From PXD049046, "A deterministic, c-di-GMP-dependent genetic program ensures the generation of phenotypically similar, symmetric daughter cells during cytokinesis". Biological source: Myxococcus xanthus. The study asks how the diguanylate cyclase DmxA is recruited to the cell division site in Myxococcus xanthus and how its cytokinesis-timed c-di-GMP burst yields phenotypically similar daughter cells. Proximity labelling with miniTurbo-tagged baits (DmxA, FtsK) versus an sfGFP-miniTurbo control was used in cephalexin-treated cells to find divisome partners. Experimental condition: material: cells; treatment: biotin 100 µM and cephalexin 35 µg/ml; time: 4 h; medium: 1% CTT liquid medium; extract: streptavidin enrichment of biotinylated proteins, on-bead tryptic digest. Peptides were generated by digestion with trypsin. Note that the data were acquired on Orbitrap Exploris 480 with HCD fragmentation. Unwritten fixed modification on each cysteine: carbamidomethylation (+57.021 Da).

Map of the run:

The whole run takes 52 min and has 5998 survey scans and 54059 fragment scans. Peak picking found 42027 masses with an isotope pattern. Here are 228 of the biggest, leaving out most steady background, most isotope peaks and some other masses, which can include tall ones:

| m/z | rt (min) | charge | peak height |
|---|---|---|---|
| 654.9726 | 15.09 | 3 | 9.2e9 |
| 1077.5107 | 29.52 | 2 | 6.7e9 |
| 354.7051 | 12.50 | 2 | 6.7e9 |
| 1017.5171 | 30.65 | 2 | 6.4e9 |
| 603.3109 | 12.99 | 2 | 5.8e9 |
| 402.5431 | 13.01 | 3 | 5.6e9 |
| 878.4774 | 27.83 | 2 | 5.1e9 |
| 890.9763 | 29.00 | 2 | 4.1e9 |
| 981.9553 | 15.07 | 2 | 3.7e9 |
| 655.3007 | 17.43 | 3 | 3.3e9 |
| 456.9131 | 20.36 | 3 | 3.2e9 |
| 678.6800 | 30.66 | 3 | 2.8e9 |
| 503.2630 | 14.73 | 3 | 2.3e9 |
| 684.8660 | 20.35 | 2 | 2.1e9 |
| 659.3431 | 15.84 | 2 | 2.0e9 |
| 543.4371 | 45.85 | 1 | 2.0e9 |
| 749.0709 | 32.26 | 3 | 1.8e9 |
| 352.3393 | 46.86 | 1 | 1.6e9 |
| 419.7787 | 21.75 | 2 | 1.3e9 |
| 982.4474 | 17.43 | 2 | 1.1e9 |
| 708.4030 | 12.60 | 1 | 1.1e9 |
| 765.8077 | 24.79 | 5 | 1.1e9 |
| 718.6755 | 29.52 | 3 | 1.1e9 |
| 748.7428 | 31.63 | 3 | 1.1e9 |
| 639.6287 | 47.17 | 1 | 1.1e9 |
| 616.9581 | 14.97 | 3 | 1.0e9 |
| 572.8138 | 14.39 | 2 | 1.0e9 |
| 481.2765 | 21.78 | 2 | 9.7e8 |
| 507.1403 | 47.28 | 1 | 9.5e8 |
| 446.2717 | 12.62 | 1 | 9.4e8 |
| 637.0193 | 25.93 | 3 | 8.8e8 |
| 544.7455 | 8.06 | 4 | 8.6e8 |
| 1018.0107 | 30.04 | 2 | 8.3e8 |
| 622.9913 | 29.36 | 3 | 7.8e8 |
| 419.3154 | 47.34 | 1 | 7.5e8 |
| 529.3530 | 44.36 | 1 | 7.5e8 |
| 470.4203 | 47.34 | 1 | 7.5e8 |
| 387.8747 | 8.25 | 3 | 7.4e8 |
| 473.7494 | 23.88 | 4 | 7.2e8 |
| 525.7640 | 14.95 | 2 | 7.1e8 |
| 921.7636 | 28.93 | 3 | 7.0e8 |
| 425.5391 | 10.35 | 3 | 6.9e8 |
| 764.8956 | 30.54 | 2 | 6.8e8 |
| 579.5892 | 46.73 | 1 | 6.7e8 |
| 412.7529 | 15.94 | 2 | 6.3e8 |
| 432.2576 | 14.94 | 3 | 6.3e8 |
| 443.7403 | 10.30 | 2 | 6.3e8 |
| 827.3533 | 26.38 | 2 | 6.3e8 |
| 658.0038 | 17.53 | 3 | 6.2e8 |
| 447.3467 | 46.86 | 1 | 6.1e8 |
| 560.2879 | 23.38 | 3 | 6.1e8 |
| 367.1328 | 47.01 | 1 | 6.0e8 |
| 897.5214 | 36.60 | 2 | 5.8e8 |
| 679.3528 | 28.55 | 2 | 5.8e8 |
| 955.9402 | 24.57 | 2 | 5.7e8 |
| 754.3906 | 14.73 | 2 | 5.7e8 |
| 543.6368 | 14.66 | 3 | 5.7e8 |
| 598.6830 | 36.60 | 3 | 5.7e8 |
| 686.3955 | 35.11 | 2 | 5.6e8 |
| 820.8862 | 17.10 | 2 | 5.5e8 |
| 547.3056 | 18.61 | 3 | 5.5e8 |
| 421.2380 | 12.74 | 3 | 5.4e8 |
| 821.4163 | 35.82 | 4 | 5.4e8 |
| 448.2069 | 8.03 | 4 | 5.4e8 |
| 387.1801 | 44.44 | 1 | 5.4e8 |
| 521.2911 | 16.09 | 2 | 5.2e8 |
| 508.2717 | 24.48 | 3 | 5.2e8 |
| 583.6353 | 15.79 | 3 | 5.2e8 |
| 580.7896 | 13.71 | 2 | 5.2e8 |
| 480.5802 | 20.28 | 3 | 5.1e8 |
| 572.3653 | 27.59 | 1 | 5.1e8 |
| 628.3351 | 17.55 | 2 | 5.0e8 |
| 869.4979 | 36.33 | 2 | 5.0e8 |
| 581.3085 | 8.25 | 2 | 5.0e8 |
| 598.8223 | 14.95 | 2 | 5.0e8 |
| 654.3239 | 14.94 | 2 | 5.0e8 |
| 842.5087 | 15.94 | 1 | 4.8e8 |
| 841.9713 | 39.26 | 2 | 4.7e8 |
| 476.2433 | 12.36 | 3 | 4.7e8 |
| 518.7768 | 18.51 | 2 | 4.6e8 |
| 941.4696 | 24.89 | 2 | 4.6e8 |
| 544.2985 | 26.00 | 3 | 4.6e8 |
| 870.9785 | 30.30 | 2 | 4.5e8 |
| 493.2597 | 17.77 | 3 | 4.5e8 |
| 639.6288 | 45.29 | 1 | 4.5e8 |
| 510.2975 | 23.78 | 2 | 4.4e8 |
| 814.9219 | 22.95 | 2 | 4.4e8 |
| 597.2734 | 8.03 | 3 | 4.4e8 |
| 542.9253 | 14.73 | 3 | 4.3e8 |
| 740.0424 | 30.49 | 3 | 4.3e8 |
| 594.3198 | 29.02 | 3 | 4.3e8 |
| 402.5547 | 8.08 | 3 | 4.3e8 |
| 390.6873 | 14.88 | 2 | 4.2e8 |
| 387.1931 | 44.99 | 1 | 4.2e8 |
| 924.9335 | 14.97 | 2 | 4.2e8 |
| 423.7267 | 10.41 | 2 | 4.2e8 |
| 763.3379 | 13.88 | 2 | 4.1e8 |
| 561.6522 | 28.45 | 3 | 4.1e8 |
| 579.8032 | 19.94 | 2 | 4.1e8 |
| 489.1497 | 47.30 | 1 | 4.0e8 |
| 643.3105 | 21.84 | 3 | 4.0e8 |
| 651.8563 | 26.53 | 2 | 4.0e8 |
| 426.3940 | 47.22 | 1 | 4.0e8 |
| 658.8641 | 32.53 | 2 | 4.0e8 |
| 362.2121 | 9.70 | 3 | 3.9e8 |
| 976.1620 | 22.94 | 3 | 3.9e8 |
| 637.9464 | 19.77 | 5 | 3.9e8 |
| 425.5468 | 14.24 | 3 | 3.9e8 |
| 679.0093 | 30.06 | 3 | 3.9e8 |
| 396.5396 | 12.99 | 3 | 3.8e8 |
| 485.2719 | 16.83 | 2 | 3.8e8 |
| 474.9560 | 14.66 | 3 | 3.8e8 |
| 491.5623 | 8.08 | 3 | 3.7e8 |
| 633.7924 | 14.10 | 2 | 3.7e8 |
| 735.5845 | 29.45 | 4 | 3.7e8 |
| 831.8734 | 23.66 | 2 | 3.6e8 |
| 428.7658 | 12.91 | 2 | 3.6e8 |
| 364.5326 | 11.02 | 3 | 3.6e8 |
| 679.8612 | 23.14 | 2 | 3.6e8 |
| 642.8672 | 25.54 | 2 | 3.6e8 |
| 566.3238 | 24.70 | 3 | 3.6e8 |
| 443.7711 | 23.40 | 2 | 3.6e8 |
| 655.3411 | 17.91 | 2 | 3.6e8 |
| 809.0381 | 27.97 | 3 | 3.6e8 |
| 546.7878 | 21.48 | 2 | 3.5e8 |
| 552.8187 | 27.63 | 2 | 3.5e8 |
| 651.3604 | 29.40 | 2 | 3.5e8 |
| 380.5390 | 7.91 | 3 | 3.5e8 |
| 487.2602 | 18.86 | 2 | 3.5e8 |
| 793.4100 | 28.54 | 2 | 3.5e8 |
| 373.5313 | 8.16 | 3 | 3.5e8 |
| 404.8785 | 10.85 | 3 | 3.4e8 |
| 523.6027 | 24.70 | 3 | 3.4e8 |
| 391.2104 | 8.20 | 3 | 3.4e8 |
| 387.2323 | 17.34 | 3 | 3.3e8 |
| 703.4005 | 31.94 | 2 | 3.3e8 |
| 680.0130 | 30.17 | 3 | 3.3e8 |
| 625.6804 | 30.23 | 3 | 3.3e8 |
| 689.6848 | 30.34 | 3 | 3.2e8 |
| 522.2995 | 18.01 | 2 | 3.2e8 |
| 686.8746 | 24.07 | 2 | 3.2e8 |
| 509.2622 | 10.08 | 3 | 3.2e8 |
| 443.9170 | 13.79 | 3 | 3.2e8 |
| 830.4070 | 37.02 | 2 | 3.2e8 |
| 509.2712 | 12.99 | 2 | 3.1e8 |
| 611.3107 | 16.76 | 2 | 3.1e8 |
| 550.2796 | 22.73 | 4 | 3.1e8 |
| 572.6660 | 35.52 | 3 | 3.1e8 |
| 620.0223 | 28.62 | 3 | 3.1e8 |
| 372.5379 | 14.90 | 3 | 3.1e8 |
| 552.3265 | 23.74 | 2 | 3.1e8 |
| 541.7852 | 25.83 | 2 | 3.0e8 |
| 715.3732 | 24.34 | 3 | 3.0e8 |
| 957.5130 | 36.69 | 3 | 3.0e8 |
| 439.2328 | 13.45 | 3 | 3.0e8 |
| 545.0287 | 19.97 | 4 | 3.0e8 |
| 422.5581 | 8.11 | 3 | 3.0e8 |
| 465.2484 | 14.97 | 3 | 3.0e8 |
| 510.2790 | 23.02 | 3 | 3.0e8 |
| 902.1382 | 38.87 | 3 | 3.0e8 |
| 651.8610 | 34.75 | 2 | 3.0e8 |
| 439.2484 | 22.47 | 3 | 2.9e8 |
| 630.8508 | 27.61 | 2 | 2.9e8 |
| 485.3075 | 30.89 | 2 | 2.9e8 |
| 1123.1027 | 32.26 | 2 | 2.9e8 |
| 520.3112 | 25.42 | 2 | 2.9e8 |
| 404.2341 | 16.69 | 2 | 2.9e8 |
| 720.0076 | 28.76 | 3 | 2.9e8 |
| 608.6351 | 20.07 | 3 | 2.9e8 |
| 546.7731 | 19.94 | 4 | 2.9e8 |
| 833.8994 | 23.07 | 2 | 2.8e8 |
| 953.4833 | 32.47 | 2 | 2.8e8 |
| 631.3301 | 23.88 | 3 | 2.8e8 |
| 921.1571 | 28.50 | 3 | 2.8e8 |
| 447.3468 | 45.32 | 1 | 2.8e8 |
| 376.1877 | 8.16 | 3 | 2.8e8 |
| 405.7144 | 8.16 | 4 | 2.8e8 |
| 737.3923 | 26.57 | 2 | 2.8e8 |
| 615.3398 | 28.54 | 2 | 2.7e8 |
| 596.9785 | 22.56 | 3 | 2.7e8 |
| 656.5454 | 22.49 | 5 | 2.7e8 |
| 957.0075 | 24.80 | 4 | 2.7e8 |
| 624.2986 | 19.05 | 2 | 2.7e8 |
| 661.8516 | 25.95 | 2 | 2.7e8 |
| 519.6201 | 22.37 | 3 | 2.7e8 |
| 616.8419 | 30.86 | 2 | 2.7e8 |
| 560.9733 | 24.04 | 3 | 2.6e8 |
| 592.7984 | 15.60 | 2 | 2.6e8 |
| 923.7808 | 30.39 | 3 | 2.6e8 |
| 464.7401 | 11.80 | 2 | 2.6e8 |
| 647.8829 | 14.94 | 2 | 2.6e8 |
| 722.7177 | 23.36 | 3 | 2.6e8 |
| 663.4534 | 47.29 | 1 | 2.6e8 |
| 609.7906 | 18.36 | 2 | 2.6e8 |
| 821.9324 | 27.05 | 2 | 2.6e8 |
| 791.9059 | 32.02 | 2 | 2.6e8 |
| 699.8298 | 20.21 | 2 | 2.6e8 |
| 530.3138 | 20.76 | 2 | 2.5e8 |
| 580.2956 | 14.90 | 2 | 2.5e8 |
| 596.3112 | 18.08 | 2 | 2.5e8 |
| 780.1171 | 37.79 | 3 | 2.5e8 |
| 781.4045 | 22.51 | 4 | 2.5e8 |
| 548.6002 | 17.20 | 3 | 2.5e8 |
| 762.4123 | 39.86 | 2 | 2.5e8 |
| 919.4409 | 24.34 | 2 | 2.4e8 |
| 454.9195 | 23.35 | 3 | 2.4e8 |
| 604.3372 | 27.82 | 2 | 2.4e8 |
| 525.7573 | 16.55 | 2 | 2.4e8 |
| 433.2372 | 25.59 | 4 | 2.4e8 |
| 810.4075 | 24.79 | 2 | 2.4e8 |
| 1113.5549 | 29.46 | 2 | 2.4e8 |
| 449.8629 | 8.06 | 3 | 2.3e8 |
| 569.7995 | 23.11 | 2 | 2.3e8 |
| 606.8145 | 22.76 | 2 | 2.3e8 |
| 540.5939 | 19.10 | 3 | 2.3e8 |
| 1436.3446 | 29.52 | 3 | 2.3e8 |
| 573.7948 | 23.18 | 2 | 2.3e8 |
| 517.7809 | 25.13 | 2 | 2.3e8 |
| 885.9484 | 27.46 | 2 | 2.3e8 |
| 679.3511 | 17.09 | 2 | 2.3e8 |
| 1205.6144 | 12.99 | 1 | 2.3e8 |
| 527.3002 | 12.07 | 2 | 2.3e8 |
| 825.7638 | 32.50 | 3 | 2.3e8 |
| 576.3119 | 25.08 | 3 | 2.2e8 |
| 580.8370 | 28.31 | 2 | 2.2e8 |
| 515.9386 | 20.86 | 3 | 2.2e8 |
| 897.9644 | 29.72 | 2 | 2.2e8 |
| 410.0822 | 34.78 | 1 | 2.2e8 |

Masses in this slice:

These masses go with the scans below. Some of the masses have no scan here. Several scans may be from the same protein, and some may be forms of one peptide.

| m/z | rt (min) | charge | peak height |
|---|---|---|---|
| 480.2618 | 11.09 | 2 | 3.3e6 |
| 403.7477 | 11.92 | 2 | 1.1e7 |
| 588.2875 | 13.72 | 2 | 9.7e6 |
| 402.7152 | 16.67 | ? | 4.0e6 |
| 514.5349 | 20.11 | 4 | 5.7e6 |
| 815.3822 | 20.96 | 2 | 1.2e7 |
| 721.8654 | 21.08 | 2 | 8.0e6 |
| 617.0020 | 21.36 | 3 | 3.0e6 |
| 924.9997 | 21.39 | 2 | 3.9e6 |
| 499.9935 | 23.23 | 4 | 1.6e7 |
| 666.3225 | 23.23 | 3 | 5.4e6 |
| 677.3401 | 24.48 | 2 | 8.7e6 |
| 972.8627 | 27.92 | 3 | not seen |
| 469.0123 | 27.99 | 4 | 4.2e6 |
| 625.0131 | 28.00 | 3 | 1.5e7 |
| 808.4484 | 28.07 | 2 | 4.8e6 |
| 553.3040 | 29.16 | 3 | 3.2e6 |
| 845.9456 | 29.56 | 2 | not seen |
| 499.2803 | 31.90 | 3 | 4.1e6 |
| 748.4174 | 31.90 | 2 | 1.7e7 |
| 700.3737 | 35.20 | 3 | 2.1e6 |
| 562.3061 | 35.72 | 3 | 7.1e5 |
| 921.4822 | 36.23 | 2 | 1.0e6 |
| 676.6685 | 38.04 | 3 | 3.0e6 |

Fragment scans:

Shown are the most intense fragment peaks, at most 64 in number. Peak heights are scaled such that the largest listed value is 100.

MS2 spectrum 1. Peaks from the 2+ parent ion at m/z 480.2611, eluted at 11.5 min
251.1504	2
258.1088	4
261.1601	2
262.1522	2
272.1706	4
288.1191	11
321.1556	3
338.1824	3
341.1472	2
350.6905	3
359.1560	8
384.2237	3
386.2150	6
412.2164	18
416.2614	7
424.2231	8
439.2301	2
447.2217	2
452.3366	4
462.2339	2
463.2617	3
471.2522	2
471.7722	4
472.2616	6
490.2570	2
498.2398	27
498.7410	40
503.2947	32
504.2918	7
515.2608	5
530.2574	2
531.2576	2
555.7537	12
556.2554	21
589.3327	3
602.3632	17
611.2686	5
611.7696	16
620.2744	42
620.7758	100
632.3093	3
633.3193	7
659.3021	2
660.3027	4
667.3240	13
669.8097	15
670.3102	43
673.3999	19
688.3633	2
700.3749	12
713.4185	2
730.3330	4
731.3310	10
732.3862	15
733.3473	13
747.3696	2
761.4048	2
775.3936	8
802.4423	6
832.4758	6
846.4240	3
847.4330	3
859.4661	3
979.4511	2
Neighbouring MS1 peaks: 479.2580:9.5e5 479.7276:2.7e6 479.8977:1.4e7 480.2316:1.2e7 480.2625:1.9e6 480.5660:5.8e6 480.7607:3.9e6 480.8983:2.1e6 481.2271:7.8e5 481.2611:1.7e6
Sequence: ALSGAIEGGGK, 90%
Protein: DUF1449 family protein (HNV28_01815, A0A7Y4IDJ7)
Ions assigned: y(3) = 261.16, y(5) = 447.22, p-H2O++ = 471.25, y(8) = 688.36, y(9) = 775.39

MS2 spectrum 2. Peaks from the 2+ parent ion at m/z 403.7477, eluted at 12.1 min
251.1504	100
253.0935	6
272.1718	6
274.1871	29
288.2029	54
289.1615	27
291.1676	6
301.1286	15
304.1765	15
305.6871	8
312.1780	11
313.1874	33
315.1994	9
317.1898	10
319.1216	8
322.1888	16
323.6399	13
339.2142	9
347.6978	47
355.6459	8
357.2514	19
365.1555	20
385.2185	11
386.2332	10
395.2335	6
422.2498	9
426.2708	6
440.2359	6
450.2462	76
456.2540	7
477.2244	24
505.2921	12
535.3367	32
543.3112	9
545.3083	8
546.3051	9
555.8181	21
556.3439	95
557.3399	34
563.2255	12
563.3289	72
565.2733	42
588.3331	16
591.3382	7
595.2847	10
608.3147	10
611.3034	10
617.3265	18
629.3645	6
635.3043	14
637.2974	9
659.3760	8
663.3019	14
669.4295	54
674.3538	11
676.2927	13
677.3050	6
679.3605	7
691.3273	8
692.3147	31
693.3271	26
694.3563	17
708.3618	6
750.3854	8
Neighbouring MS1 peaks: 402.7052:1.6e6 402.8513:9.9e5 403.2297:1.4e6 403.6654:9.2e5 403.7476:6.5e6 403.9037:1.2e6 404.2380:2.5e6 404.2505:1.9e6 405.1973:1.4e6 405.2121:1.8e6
Sequence: HIAQLPK, 98%
Protein: Phosphoenolpyruvate carboxykinase [GTP] (pckG, Q1DCV2)
Ions assigned: b(2) = 251.15, b(3)-H2O = 304.18, IAQ internal = 313.19, b(3) = 322.19, y(3) = 357.25, p-NH3++ = 395.23, a(4) = 422.25, IAQL internal = 426.27, b(4) = 450.25, a(5) = 535.34, b(5)-NH3 = 546.31, y(5) = 556.34, b(5) = 563.33, y(6) = 669.43

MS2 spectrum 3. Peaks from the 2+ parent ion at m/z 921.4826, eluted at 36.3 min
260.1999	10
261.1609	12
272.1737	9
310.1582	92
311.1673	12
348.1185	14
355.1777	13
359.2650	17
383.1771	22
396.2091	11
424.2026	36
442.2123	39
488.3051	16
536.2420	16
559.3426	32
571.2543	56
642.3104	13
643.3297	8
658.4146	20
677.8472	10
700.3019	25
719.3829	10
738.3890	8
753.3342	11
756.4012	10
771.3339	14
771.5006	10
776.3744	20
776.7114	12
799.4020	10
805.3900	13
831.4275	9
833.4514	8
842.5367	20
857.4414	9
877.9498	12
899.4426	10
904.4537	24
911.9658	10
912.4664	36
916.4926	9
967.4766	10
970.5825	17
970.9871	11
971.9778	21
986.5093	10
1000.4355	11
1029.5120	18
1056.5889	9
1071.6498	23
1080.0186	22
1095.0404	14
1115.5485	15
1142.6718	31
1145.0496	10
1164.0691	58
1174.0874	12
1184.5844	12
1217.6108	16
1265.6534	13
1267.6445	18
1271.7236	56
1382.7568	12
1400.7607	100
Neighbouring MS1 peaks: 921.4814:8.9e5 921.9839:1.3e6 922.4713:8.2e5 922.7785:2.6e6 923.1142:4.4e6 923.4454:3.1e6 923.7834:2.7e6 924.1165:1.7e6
Sequence: SK[Biotin]EEATQALVAEVLK, 90%
Protein: Uncharacterized protein (BHS09_11690, A0A4Y6DDE8)
Ions assigned: y(2) = 260.20, y(3) = 359.27, b(2)-H2O = 424.20, b(2) = 442.21, y(4) = 488.31, b(8)++ = 536.24, y(5) = 559.34, b(3) = 571.25, b(10)++ = 642.31, y(6) = 658.41, b(11)++ = 677.85, b(4) = 700.30, b(5)-H2O = 753.33, b(5) = 771.33, y(7) = 771.50, y(8) = 842.54, p-H2O++ = 912.47, y(9) = 970.58, b(7) = 1000.44, y(10) = 1071.65, y(11) = 1142.67, b(9) = 1184.58, y(12) = 1271.72, y(13)-H2O = 1382.76, y(13) = 1400.76

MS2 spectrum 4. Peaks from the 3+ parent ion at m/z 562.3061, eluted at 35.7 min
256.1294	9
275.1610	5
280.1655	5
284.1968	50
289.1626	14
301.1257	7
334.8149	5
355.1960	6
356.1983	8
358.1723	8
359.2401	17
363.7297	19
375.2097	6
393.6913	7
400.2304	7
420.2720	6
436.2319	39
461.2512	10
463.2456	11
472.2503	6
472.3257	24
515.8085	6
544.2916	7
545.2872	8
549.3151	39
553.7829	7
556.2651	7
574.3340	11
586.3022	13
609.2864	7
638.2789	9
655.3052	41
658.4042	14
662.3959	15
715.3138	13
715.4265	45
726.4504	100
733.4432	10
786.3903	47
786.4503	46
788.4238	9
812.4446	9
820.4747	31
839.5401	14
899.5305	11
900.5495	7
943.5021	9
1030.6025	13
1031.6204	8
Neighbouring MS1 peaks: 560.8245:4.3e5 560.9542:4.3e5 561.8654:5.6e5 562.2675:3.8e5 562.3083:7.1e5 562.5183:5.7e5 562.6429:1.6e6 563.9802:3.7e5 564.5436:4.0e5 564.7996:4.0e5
Sequence: ANDPTGVPISALIFGGR, 90%
Protein: Phosphoenolpyruvate carboxykinase [GTP] (pckG, Q1DCV2)
Ions assigned: PTG internal = 256.13, y(5)++ = 275.16, y(3) = 289.16, PTGV internal = 355.20, y(4) = 436.23, y(10)++ = 515.81, y(5) = 549.32, b(7)-NH3 = 638.28, b(7) = 655.31, y(6) = 662.40, y(7) = 733.44, y(8) = 820.47, y(10) = 1030.60

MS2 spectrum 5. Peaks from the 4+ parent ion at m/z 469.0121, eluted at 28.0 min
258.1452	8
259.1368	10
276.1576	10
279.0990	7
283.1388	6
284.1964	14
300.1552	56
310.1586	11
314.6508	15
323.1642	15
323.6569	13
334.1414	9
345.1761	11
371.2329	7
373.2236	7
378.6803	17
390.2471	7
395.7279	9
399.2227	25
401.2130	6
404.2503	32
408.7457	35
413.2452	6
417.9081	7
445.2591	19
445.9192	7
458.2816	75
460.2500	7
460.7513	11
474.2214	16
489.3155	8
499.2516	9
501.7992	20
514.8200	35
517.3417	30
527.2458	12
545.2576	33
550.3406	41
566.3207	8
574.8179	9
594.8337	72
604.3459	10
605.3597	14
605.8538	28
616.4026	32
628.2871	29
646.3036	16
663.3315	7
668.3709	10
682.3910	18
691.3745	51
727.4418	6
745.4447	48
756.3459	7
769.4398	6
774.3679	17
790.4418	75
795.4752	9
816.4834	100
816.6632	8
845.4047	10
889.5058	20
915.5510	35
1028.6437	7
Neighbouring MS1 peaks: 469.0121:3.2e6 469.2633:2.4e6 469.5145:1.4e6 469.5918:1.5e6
Sequence: SKEEATQALVAEVLKEK, 99%
Protein: Uncharacterized protein (BHS09_11690, A0A4Y6DDE8)
Ions assigned: y(2)-H2O = 258.15, y(2) = 276.16, ALV internal = 284.20, VAE internal = 300.16, b(6)-H2O++ = 314.65, b(6)++ = 323.66, b(3) = 345.18, y(6)++ = 373.22, b(7)-H2O++ = 378.68, VAEV internal = 399.22, y(3) = 404.25, y(7)++ = 408.75, y(8)++ = 458.28, b(4) = 474.22, y(9)++ = 514.82, y(4) = 517.34, b(5)-H2O = 527.25, b(5) = 545.26, y(10)++ = 550.34, y(11)-H2O++ = 605.36, y(11)-NH3++ = 605.85, y(5) = 616.40, b(6)-H2O = 628.29, b(6) = 646.30, y(6)-H2O = 727.44, y(6) = 745.44, b(7)-H2O = 756.35, b(7) = 774.37, b(15)-H2O++ = 790.44, y(7) = 816.48, b(8) = 845.40, y(8) = 915.55, y(9) = 1028.64

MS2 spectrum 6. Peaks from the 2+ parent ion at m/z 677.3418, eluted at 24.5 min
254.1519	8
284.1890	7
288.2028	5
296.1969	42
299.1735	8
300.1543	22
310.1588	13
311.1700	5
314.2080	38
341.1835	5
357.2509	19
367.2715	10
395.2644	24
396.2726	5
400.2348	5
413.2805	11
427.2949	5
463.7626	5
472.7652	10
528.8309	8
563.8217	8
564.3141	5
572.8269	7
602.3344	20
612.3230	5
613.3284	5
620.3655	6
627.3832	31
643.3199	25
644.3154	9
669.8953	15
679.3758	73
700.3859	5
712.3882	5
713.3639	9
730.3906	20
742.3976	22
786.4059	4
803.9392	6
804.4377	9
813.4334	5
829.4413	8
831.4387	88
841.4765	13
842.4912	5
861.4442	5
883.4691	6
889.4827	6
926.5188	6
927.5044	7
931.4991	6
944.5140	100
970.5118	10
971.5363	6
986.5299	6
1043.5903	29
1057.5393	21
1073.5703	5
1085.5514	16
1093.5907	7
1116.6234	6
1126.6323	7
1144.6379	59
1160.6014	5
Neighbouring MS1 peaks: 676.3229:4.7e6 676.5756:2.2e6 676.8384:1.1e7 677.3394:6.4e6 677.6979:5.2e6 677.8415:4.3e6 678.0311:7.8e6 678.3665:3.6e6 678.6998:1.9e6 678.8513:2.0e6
Sequence: unidentified

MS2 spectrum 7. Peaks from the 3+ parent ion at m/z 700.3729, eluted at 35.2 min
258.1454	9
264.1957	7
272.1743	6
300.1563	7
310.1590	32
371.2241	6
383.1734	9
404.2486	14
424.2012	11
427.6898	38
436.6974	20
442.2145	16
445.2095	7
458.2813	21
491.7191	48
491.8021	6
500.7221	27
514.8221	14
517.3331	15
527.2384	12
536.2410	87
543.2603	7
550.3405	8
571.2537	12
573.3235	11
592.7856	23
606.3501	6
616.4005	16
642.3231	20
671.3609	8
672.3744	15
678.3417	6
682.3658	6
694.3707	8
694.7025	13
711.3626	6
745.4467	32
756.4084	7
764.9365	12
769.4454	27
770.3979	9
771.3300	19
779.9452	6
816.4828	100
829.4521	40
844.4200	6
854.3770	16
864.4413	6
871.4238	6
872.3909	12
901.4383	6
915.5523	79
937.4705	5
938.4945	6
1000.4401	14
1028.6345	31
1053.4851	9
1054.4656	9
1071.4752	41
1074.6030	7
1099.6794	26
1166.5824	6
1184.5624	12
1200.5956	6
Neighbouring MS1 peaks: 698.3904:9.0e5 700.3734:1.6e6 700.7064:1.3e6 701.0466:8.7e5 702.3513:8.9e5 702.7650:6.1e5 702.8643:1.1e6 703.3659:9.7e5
Sequence: no peptide assigned

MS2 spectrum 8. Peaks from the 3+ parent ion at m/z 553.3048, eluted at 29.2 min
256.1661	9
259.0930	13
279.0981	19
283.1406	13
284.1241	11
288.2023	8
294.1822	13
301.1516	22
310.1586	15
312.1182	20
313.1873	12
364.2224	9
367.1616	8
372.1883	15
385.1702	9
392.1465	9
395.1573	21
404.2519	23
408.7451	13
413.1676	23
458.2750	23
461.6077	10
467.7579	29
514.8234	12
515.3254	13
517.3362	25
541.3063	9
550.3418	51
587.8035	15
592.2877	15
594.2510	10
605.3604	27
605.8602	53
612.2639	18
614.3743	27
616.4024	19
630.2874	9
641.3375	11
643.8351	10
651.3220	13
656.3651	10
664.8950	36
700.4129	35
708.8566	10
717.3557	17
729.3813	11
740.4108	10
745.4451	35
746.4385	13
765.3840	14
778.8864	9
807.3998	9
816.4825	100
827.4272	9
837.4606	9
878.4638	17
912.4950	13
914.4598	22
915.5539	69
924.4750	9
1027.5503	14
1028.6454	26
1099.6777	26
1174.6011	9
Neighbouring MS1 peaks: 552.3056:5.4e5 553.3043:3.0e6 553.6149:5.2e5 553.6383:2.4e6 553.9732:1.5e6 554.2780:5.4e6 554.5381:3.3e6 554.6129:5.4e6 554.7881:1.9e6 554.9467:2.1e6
Relative to scan 5, the neutral mass is about 215.13 Da lighter. Recurring here: that scan's y(6), y(7), y(7)++, y(8), y(8)++, y(9), y(9)++ and y(10)++. Shifted by that mass: scan 5's b(4) to 259.09 (b(2) here).
Sequence: EEATQALVAEVLKEK, 99%
Protein: Uncharacterized protein (BHS09_11690, A0A4Y6DDE8)
Ions assigned: b(2) = 259.09, ATQ-H2O internal = 283.14, ATQ internal = 301.15, b(3)-H2O = 312.12, QAL internal = 313.19, y(6)-H2O++ = 364.22, ATQA internal = 372.19, y(3) = 404.25, y(7)++ = 408.75, b(4)-H2O = 413.17, y(8)++ = 458.28, y(9)++ = 514.82, y(9)++ isotope = 515.33, y(4) = 517.34, y(10)++ = 550.34, y(11)-H2O++ = 605.36, y(11)-NH3++ = 605.86, b(6)-H2O = 612.26, y(11)++ = 614.37, y(5) = 616.40, y(12)++ = 664.90, y(13)++ = 700.41, y(6) = 745.45, y(7) = 816.48, y(8) = 915.55, y(9) = 1028.65, y(10) = 1099.68

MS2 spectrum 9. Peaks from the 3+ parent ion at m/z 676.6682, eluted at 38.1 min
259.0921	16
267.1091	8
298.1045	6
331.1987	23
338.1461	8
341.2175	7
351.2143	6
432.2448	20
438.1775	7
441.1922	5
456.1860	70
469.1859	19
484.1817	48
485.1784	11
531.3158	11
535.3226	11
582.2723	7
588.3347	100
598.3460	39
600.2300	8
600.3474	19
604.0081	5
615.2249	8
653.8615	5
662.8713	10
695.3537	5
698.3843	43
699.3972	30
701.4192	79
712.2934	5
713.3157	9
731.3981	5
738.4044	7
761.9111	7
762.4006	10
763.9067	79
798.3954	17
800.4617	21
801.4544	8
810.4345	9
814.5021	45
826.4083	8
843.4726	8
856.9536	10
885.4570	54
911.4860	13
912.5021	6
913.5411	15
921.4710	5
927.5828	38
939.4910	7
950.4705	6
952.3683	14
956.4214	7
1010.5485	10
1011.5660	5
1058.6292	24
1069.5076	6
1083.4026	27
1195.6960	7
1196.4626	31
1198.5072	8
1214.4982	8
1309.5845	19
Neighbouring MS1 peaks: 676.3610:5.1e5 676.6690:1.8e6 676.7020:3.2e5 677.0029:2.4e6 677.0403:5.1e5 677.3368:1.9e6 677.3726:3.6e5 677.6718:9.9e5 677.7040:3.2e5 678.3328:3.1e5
Sequence: EEGWMAEHMLILGVTSPK, 99%
Protein: Phosphoenolpyruvate carboxykinase [GTP] (pckG, Q1DCV2)
Ions assigned: b(2) = 259.09, EH internal = 267.11, b(3)-H2O = 298.10, y(3) = 331.20, AEH internal = 338.15, y(7)++ = 351.21, y(4) = 432.24, MAEH internal = 469.19, b(4)-H2O = 484.18, y(5) = 531.32, y(6) = 588.33, y(11)++ = 598.35, b(5)-H2O = 615.22, y(12)-H2O++ = 653.86, y(12)++ = 662.87, y(13)++ = 698.38, y(7) = 701.42, y(14)++ = 763.91, y(8) = 814.50, y(15)++ = 856.95, y(16)++ = 885.46, y(9) = 927.58, b(8)-H2O = 952.37, y(10) = 1058.63, b(9)-H2O = 1083.40, y(11) = 1195.70, b(10) = 1214.50

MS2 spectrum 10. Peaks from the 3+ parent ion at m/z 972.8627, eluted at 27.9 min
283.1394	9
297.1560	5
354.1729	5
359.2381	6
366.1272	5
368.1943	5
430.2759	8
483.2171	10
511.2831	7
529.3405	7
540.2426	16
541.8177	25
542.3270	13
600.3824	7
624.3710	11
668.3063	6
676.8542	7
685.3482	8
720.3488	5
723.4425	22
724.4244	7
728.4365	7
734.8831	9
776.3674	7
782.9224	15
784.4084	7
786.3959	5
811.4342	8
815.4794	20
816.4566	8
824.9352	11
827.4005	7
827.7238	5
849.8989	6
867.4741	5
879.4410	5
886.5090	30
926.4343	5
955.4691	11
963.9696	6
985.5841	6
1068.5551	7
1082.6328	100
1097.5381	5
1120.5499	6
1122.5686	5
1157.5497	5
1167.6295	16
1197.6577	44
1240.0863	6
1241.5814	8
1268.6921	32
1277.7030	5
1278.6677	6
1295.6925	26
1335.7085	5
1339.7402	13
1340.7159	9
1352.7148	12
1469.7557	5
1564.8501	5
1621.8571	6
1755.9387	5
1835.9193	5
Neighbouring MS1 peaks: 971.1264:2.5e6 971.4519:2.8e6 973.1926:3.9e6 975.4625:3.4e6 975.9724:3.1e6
Sequence: LVGPSGLVGSSNVQGPQAADPVASQAVAIAR, 90%
Protein: Uncharacterized protein (BHS09_11690, A0A4Y6DDE8)
Ions assigned: QGP internal = 283.14, PQA internal = 297.16, y(3) = 359.24, PQAA internal = 368.19, y(4) = 430.28, PQAAD internal = 483.22, b(6) = 511.28, y(5) = 529.34, y(11)++ = 541.82, y(6) = 600.38, b(7) = 624.37, b(8) = 723.44, y(7) = 728.44, y(16)++ = 782.92, y(17)++ = 811.43, y(8) = 815.48, y(9) = 886.51, y(10) = 985.58, b(12) = 1068.56, y(11) = 1082.63, b(13) = 1167.63, y(12) = 1197.66, y(13) = 1268.69, b(14)-H2O = 1277.70, b(14)-NH3 = 1278.67, b(14) = 1295.69, b(15)-NH3 = 1335.71, y(14) = 1339.74, b(15) = 1352.71, y(16) = 1564.85, y(17) = 1621.86

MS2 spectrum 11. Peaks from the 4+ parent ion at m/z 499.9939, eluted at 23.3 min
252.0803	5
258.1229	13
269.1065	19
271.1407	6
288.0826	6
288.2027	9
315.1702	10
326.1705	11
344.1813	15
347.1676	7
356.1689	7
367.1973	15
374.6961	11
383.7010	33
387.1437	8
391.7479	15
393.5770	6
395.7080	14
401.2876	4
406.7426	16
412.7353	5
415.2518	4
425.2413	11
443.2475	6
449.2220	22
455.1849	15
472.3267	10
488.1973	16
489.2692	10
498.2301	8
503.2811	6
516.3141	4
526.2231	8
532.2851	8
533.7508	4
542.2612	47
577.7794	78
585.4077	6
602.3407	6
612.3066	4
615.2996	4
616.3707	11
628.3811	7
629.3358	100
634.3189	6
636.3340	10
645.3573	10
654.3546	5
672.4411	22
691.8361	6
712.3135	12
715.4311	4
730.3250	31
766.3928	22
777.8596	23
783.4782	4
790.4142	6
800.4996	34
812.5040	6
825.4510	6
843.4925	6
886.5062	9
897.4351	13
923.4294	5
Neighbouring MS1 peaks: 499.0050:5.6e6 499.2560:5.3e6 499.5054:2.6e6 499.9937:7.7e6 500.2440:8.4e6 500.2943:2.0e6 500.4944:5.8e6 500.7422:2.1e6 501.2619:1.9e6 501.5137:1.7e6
Sequence: IETVGDDIAWMHPGKDGR, 99%
Protein: Phosphoenolpyruvate carboxykinase [GTP] (pckG, Q1DCV2)
Ions assigned: AW internal = 258.12, MH internal = 269.11, GDD internal = 288.08, y(6)++ = 315.17, b(3)-H2O = 326.17, b(3) = 344.18, y(3) = 347.17, y(7)-H2O++ = 374.70, y(7)++ = 383.70, a(4) = 415.25, b(4)-H2O = 425.24, b(4) = 443.25, y(8)++ = 449.22, WMH internal = 455.18, AWMH internal = 526.22, y(5) = 532.29, y(9)-NH3++ = 533.75, y(9)++ = 542.26, y(10)++ = 577.78, y(6)-NH3 = 612.31, b(6) = 615.30, y(6) = 629.34, y(11)++ = 634.32, y(12)++ = 691.84, b(7)-H2O = 712.31, b(7) = 730.33, y(7) = 766.39, y(14)++ = 777.86, y(8) = 897.44
Likely co-fragmented peptide: VVQSLAILR, charge 2, m/z 499.82; its peaks: y(2) = 288.20, y(3) = 401.29, y(4) = 472.33, y(5) = 585.41, y(6) = 672.44, y(7) = 800.50

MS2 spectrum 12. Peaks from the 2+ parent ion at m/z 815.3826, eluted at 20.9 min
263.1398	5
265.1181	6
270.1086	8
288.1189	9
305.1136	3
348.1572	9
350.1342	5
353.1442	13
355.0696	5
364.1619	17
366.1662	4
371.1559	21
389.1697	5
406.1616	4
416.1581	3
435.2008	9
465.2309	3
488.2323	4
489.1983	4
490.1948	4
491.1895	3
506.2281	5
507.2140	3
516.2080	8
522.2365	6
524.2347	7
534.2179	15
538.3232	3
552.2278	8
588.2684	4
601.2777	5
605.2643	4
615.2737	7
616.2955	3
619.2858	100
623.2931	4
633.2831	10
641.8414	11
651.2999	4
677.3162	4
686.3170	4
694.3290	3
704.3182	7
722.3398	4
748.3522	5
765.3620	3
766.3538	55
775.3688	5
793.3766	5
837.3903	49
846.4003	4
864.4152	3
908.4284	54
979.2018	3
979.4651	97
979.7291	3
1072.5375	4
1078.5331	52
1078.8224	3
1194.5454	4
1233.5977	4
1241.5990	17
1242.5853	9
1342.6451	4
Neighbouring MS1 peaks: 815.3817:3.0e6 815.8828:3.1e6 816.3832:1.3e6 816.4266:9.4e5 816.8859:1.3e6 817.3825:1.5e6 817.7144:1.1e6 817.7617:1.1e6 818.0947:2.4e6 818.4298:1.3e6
Sequence: GETTYVAAAFPSACGK, 99%
Protein: Phosphoenolpyruvate carboxykinase [GTP] (pckG, Q1DCV2)
Ions assigned: YV internal = 263.14, TY internal = 265.12, b(3)-H2O = 270.11, b(3) = 288.12, TTY-H2O internal = 348.16, y(3) = 364.16, TTY internal = 366.17, b(4)-H2O = 371.16, b(4) = 389.17, PSAC internal = 416.16, y(4) = 435.20, TTYV internal = 465.23, y(5) = 522.24, a(5) = 524.23, b(5)-H2O = 534.22, b(5) = 552.23, y(6)-H2O = 601.28, y(6) = 619.29, b(6)-H2O = 633.28, b(6) = 651.30, b(7)-H2O = 704.32, b(7) = 722.34, y(7)-H2O = 748.35, y(7) = 766.35, b(8)-H2O = 775.37, b(8) = 793.38, y(8) = 837.39, b(9)-H2O = 846.40, b(9) = 864.42, y(9) = 908.43, y(10) = 979.47, y(11) = 1078.53, y(12) = 1241.60, y(13) = 1342.65

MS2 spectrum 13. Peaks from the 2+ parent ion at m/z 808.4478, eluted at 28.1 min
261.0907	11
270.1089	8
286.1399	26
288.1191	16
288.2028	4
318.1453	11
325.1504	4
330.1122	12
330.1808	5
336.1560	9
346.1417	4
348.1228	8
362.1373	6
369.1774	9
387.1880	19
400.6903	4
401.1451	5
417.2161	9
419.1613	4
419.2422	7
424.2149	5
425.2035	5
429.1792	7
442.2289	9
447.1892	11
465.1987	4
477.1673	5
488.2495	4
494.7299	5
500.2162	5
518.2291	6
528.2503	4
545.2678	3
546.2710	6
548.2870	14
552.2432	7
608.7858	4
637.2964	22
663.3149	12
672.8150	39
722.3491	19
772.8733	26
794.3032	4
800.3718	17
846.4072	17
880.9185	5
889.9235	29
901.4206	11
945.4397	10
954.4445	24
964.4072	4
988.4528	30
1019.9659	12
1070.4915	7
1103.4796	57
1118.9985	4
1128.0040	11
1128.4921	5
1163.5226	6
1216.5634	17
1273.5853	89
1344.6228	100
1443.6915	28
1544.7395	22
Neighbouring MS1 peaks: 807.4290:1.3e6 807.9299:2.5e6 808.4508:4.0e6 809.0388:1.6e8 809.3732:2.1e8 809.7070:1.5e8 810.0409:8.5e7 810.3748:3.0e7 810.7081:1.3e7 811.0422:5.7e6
Sequence: SKEEATQALVAEVLK, 60%
Protein: Uncharacterized protein (BHS09_11690, A0A4Y6DDE8), if the peptide is right
Ions assigned: nothing assigned
Likely co-fragmented peptide: VADTMESFTVAGIDSTHDEMLR, charge 3, m/z 809.04; its peaks: b(3) = 286.14, y(2) = 288.20, b(4) = 387.19, y(3) = 419.24, b(5) = 518.23, y(4) = 548.29, y(5) = 663.31, y(6) = 800.37, y(7) = 901.42, y(8) = 988.45, y(9) = 1103.48, y(10) = 1216.56, y(11) = 1273.59, y(12) = 1344.62, y(13) = 1443.69, y(14) = 1544.74

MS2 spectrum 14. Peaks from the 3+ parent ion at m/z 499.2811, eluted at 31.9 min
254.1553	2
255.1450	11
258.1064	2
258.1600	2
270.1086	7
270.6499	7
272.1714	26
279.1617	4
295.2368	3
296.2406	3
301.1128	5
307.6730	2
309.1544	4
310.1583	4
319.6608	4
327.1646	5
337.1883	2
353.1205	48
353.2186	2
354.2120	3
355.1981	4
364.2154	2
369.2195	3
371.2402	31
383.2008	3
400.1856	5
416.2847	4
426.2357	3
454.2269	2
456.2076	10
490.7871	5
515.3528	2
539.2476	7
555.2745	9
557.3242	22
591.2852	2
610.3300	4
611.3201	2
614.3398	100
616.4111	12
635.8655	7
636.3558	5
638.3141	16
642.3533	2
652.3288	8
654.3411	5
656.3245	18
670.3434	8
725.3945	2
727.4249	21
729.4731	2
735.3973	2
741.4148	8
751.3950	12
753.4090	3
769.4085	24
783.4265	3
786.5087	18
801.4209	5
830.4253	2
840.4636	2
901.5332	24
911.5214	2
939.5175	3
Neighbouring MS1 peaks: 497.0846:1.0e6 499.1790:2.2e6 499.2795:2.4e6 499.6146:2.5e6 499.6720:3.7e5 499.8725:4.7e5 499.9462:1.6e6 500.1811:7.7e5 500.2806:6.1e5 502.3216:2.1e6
Sequence: VPTQETLLGWVPR, 99%
Protein: Phosphoenolpyruvate carboxykinase [GTP] (pckG, Q1DCV2)
Ions assigned: y(2)-NH3 = 255.15, QE internal = 258.11, y(4)-NH3++ = 270.65, y(2) = 272.17, y(4)++ = 279.16, y(5)++ = 307.67, PTQ-H2O internal = 309.15, PTQ internal = 327.16, y(3)-NH3 = 354.21, y(6)++ = 364.22, y(3) = 371.24, b(4) = 426.24, PTQE internal = 456.21, b(5) = 555.27, y(4) = 557.32, y(5) = 614.34, b(6)-H2O = 638.31, b(6) = 656.32, PTQETL internal = 670.34, y(6) = 727.42, a(7) = 741.41, b(7)-H2O = 751.40, b(7) = 769.41, a(9) = 911.52, b(9) = 939.52

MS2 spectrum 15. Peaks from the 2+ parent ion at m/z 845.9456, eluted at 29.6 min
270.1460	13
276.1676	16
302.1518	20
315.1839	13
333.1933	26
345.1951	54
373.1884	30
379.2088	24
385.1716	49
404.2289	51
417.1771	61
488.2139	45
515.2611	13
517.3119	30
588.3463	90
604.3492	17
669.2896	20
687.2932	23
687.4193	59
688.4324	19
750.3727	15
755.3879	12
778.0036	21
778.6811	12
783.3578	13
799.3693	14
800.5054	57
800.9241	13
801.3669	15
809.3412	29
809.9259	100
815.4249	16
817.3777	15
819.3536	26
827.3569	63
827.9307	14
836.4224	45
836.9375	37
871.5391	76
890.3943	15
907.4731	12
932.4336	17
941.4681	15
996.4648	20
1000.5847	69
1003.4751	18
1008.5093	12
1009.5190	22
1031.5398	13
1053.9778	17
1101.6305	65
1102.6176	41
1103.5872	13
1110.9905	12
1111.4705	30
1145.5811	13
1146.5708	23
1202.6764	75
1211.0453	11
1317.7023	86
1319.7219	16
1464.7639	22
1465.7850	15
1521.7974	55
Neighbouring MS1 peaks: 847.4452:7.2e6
Sequence: no confident match

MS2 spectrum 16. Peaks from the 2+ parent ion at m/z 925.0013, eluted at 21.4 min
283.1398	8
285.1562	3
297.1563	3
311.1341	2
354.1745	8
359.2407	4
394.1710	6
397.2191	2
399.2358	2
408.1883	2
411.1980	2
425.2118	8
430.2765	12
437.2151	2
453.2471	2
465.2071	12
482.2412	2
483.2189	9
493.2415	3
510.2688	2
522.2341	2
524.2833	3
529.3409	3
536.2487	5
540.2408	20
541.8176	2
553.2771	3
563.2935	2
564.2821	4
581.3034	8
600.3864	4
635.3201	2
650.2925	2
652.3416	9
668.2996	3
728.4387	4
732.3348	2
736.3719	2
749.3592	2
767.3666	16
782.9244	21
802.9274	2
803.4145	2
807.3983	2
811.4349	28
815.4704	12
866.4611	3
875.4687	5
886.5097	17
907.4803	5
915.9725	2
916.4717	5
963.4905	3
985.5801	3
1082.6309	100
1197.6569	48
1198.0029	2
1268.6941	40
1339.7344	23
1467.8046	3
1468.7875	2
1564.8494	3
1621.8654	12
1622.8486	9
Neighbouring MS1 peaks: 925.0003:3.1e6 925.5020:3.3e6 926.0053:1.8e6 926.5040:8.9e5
Relative to scan 10, the neutral mass is about 1067.58 Da lighter. Recurring here: scan 10's y(11)++, y(12), y(13), y(14), y(16), y(16)++, y(17) and y(17)++.
Sequence: VQGPQAADPVASQAVAIAR, 99%
Protein: Uncharacterized protein (BHS09_11690, A0A4Y6DDE8)
Ions assigned: QGP internal = 283.14, b(3) = 285.16, PQA internal = 297.16, GPQA internal = 354.17, y(3) = 359.24, QGPQ internal = 411.20, y(4) = 430.28, PQAAD internal = 483.22, b(5)-NH3 = 493.24, b(5) = 510.27, y(5) = 529.34, y(11)++ = 541.82, b(6)-H2O = 563.29, b(6)-NH3 = 564.28, b(6) = 581.30, y(6) = 600.39, b(7)-NH3 = 635.32, b(7) = 652.34, y(7) = 728.44, b(8)-H2O = 749.36, b(8) = 767.37, y(16)++ = 782.92, y(17)-NH3++ = 802.93, y(17)++ = 811.43, y(8) = 815.47, y(18)-H2O++ = 866.46, y(18)++ = 875.47, y(9) = 886.51, b(10) = 963.49, y(10) = 985.58, y(11) = 1082.63, y(12) = 1197.66, y(13) = 1268.69, y(14) = 1339.73, y(15) = 1467.80, y(16) = 1564.85, y(17) = 1621.87

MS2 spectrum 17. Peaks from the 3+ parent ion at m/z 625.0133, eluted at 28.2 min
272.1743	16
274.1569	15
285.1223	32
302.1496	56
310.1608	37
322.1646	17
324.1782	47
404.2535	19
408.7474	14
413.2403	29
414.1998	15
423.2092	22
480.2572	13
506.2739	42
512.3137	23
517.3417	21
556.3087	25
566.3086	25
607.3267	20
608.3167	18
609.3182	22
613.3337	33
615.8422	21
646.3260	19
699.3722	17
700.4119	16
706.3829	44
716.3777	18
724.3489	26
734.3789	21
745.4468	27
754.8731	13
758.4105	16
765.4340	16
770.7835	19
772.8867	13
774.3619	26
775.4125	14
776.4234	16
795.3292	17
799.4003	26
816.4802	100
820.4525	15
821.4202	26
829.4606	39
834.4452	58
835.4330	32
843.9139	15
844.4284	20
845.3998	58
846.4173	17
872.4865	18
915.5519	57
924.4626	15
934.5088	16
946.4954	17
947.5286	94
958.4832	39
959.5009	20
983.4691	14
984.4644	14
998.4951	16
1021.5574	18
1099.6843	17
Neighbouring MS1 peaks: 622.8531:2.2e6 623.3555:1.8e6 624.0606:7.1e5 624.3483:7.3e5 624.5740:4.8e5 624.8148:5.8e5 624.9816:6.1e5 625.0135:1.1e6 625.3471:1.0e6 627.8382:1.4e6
The same neutral mass as scan 5, at another charge and at about the same time. The peaks in common include scan 5's b(7), b(8), y(3), y(4), y(6), y(7), y(7)++ and y(8).
Sequence: SKEEATQALVAEVLKEK, 99%
Protein: Uncharacterized protein (BHS09_11690, A0A4Y6DDE8)
Ions assigned: y(3) = 404.25, y(7)++ = 408.75, LVAE internal = 413.24, b(8)-H2O++ = 414.20, b(8)++ = 423.21, y(4) = 517.34, y(13)++ = 700.41, y(6) = 745.45, b(7) = 774.36, y(7) = 816.48, y(15)-H2O++ = 820.45, y(15)++ = 829.46, b(8) = 845.40, y(8) = 915.55, b(9) = 958.48, y(10) = 1099.68

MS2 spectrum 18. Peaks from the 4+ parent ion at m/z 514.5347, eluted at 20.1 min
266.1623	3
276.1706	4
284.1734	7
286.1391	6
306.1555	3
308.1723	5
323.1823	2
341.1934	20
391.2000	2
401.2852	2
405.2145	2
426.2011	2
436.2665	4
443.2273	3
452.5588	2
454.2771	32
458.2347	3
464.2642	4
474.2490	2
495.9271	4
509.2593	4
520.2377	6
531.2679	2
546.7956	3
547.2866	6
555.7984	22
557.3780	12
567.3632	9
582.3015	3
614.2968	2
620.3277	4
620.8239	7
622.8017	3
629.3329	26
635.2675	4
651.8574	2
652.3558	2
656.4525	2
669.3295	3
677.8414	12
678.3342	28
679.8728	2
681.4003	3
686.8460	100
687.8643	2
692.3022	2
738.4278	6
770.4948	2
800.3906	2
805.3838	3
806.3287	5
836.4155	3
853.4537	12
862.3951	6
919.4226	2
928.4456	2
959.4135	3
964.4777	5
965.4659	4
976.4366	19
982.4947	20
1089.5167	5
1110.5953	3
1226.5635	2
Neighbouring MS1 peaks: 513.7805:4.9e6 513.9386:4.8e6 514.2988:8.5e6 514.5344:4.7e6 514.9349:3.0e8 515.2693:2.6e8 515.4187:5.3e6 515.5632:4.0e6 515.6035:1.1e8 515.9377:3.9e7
Sequence: no reliable match

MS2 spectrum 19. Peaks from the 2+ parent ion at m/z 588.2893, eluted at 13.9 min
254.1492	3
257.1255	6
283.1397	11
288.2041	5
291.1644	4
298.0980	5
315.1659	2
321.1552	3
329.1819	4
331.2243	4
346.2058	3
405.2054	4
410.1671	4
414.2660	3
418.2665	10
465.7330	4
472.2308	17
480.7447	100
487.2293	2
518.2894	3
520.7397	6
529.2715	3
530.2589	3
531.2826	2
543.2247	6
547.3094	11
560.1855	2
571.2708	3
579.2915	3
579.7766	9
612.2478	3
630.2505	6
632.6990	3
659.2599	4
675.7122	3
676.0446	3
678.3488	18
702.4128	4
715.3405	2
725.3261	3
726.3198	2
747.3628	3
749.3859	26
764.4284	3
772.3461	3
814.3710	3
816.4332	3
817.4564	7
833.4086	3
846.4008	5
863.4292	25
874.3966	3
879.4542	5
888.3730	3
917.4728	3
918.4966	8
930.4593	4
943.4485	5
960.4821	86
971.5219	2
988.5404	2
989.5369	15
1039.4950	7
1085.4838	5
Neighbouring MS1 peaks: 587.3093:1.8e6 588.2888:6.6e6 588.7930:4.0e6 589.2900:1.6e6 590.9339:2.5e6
Sequence: TNPNAMESIAK, 99%
Protein: Phosphoenolpyruvate carboxykinase [GTP] (pckG, Q1DCV2)
Ions assigned: PNA internal = 283.14, b(4)-NH3 = 410.17, y(4) = 418.27, y(9)-NH3++ = 472.23, y(9)++ = 480.74, PNAME internal = 543.22, y(5) = 547.31, p-NH3++ = 579.78, b(6)-NH3 = 612.25, PNAMES internal = 630.25, y(6) = 678.35, y(7) = 749.39, y(8)-NH3 = 846.40, y(8) = 863.43, y(9)-NH3 = 943.45, y(9) = 960.48

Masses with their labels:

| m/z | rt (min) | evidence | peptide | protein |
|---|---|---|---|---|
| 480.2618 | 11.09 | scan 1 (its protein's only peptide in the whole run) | ALSGAIEGGGK | DUF1449 family protein (A0A7Y4IDJ7) (rests on one peptide) |
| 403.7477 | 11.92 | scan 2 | HIAQLPK | pckG |
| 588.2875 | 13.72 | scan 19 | TNPNAMESIAK | pckG |
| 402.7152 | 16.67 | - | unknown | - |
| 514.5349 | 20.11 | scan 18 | unknown | - |
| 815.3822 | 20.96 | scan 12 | GETTYVAAAFPSACGK | pckG |
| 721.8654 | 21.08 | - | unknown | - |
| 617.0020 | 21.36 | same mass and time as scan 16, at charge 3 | VQGPQAADPVASQAVAIAR | Uncharacterized protein (A0A4Y6DDE8) |
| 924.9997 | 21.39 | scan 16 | VQGPQAADPVASQAVAIAR | Uncharacterized protein (A0A4Y6DDE8) |
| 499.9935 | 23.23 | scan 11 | IETVGDDIAWMHPGKDGR | pckG |
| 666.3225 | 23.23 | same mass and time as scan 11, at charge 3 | IETVGDDIAWMHPGKDGR | pckG |
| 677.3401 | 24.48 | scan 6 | unknown | - |
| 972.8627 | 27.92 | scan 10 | LVGPSGLVGSSNVQGPQAADPVASQAVAIAR | Uncharacterized protein (A0A4Y6DDE8) |
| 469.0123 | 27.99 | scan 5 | SKEEATQALVAEVLKEK | Uncharacterized protein (A0A4Y6DDE8) |
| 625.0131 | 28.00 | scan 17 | SKEEATQALVAEVLKEK | Uncharacterized protein (A0A4Y6DDE8) |
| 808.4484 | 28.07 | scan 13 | SKEEATQALVAEVLK (uncertain) | Uncharacterized protein (A0A4Y6DDE8), if the peptide is right |
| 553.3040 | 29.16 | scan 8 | EEATQALVAEVLKEK | Uncharacterized protein (A0A4Y6DDE8) |
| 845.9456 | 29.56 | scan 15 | unknown | - |
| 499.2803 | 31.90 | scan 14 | VPTQETLLGWVPR | pckG |
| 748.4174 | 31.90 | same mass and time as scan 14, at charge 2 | VPTQETLLGWVPR | pckG |
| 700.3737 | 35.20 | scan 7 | unknown | - |
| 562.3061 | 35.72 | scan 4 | ANDPTGVPISALIFGGR | pckG |
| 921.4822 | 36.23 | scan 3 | SK[Biotin]EEATQALVAEVLK | Uncharacterized protein (A0A4Y6DDE8) |
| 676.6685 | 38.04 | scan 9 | EEGWMAEHMLILGVTSPK | pckG |

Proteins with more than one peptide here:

- Scans 2, 4, 9, 11, 12, 14 and 19: 7 peptides of Phosphoenolpyruvate carboxykinase [GTP] (pckG, Q1DCV2). These scans cover residues 232-265, 282-299, 320-330, 395-411, 478-484 and 522-534 of its 597 residues.
- Scans 3, 5, 8, 10, 16 and 17: 5 peptides of Uncharacterized protein (BHS09_11690, A0A4Y6DDE8). These scans cover residues 42-72 and 81-97 of its 131 residues. Scan 13 may belong here too.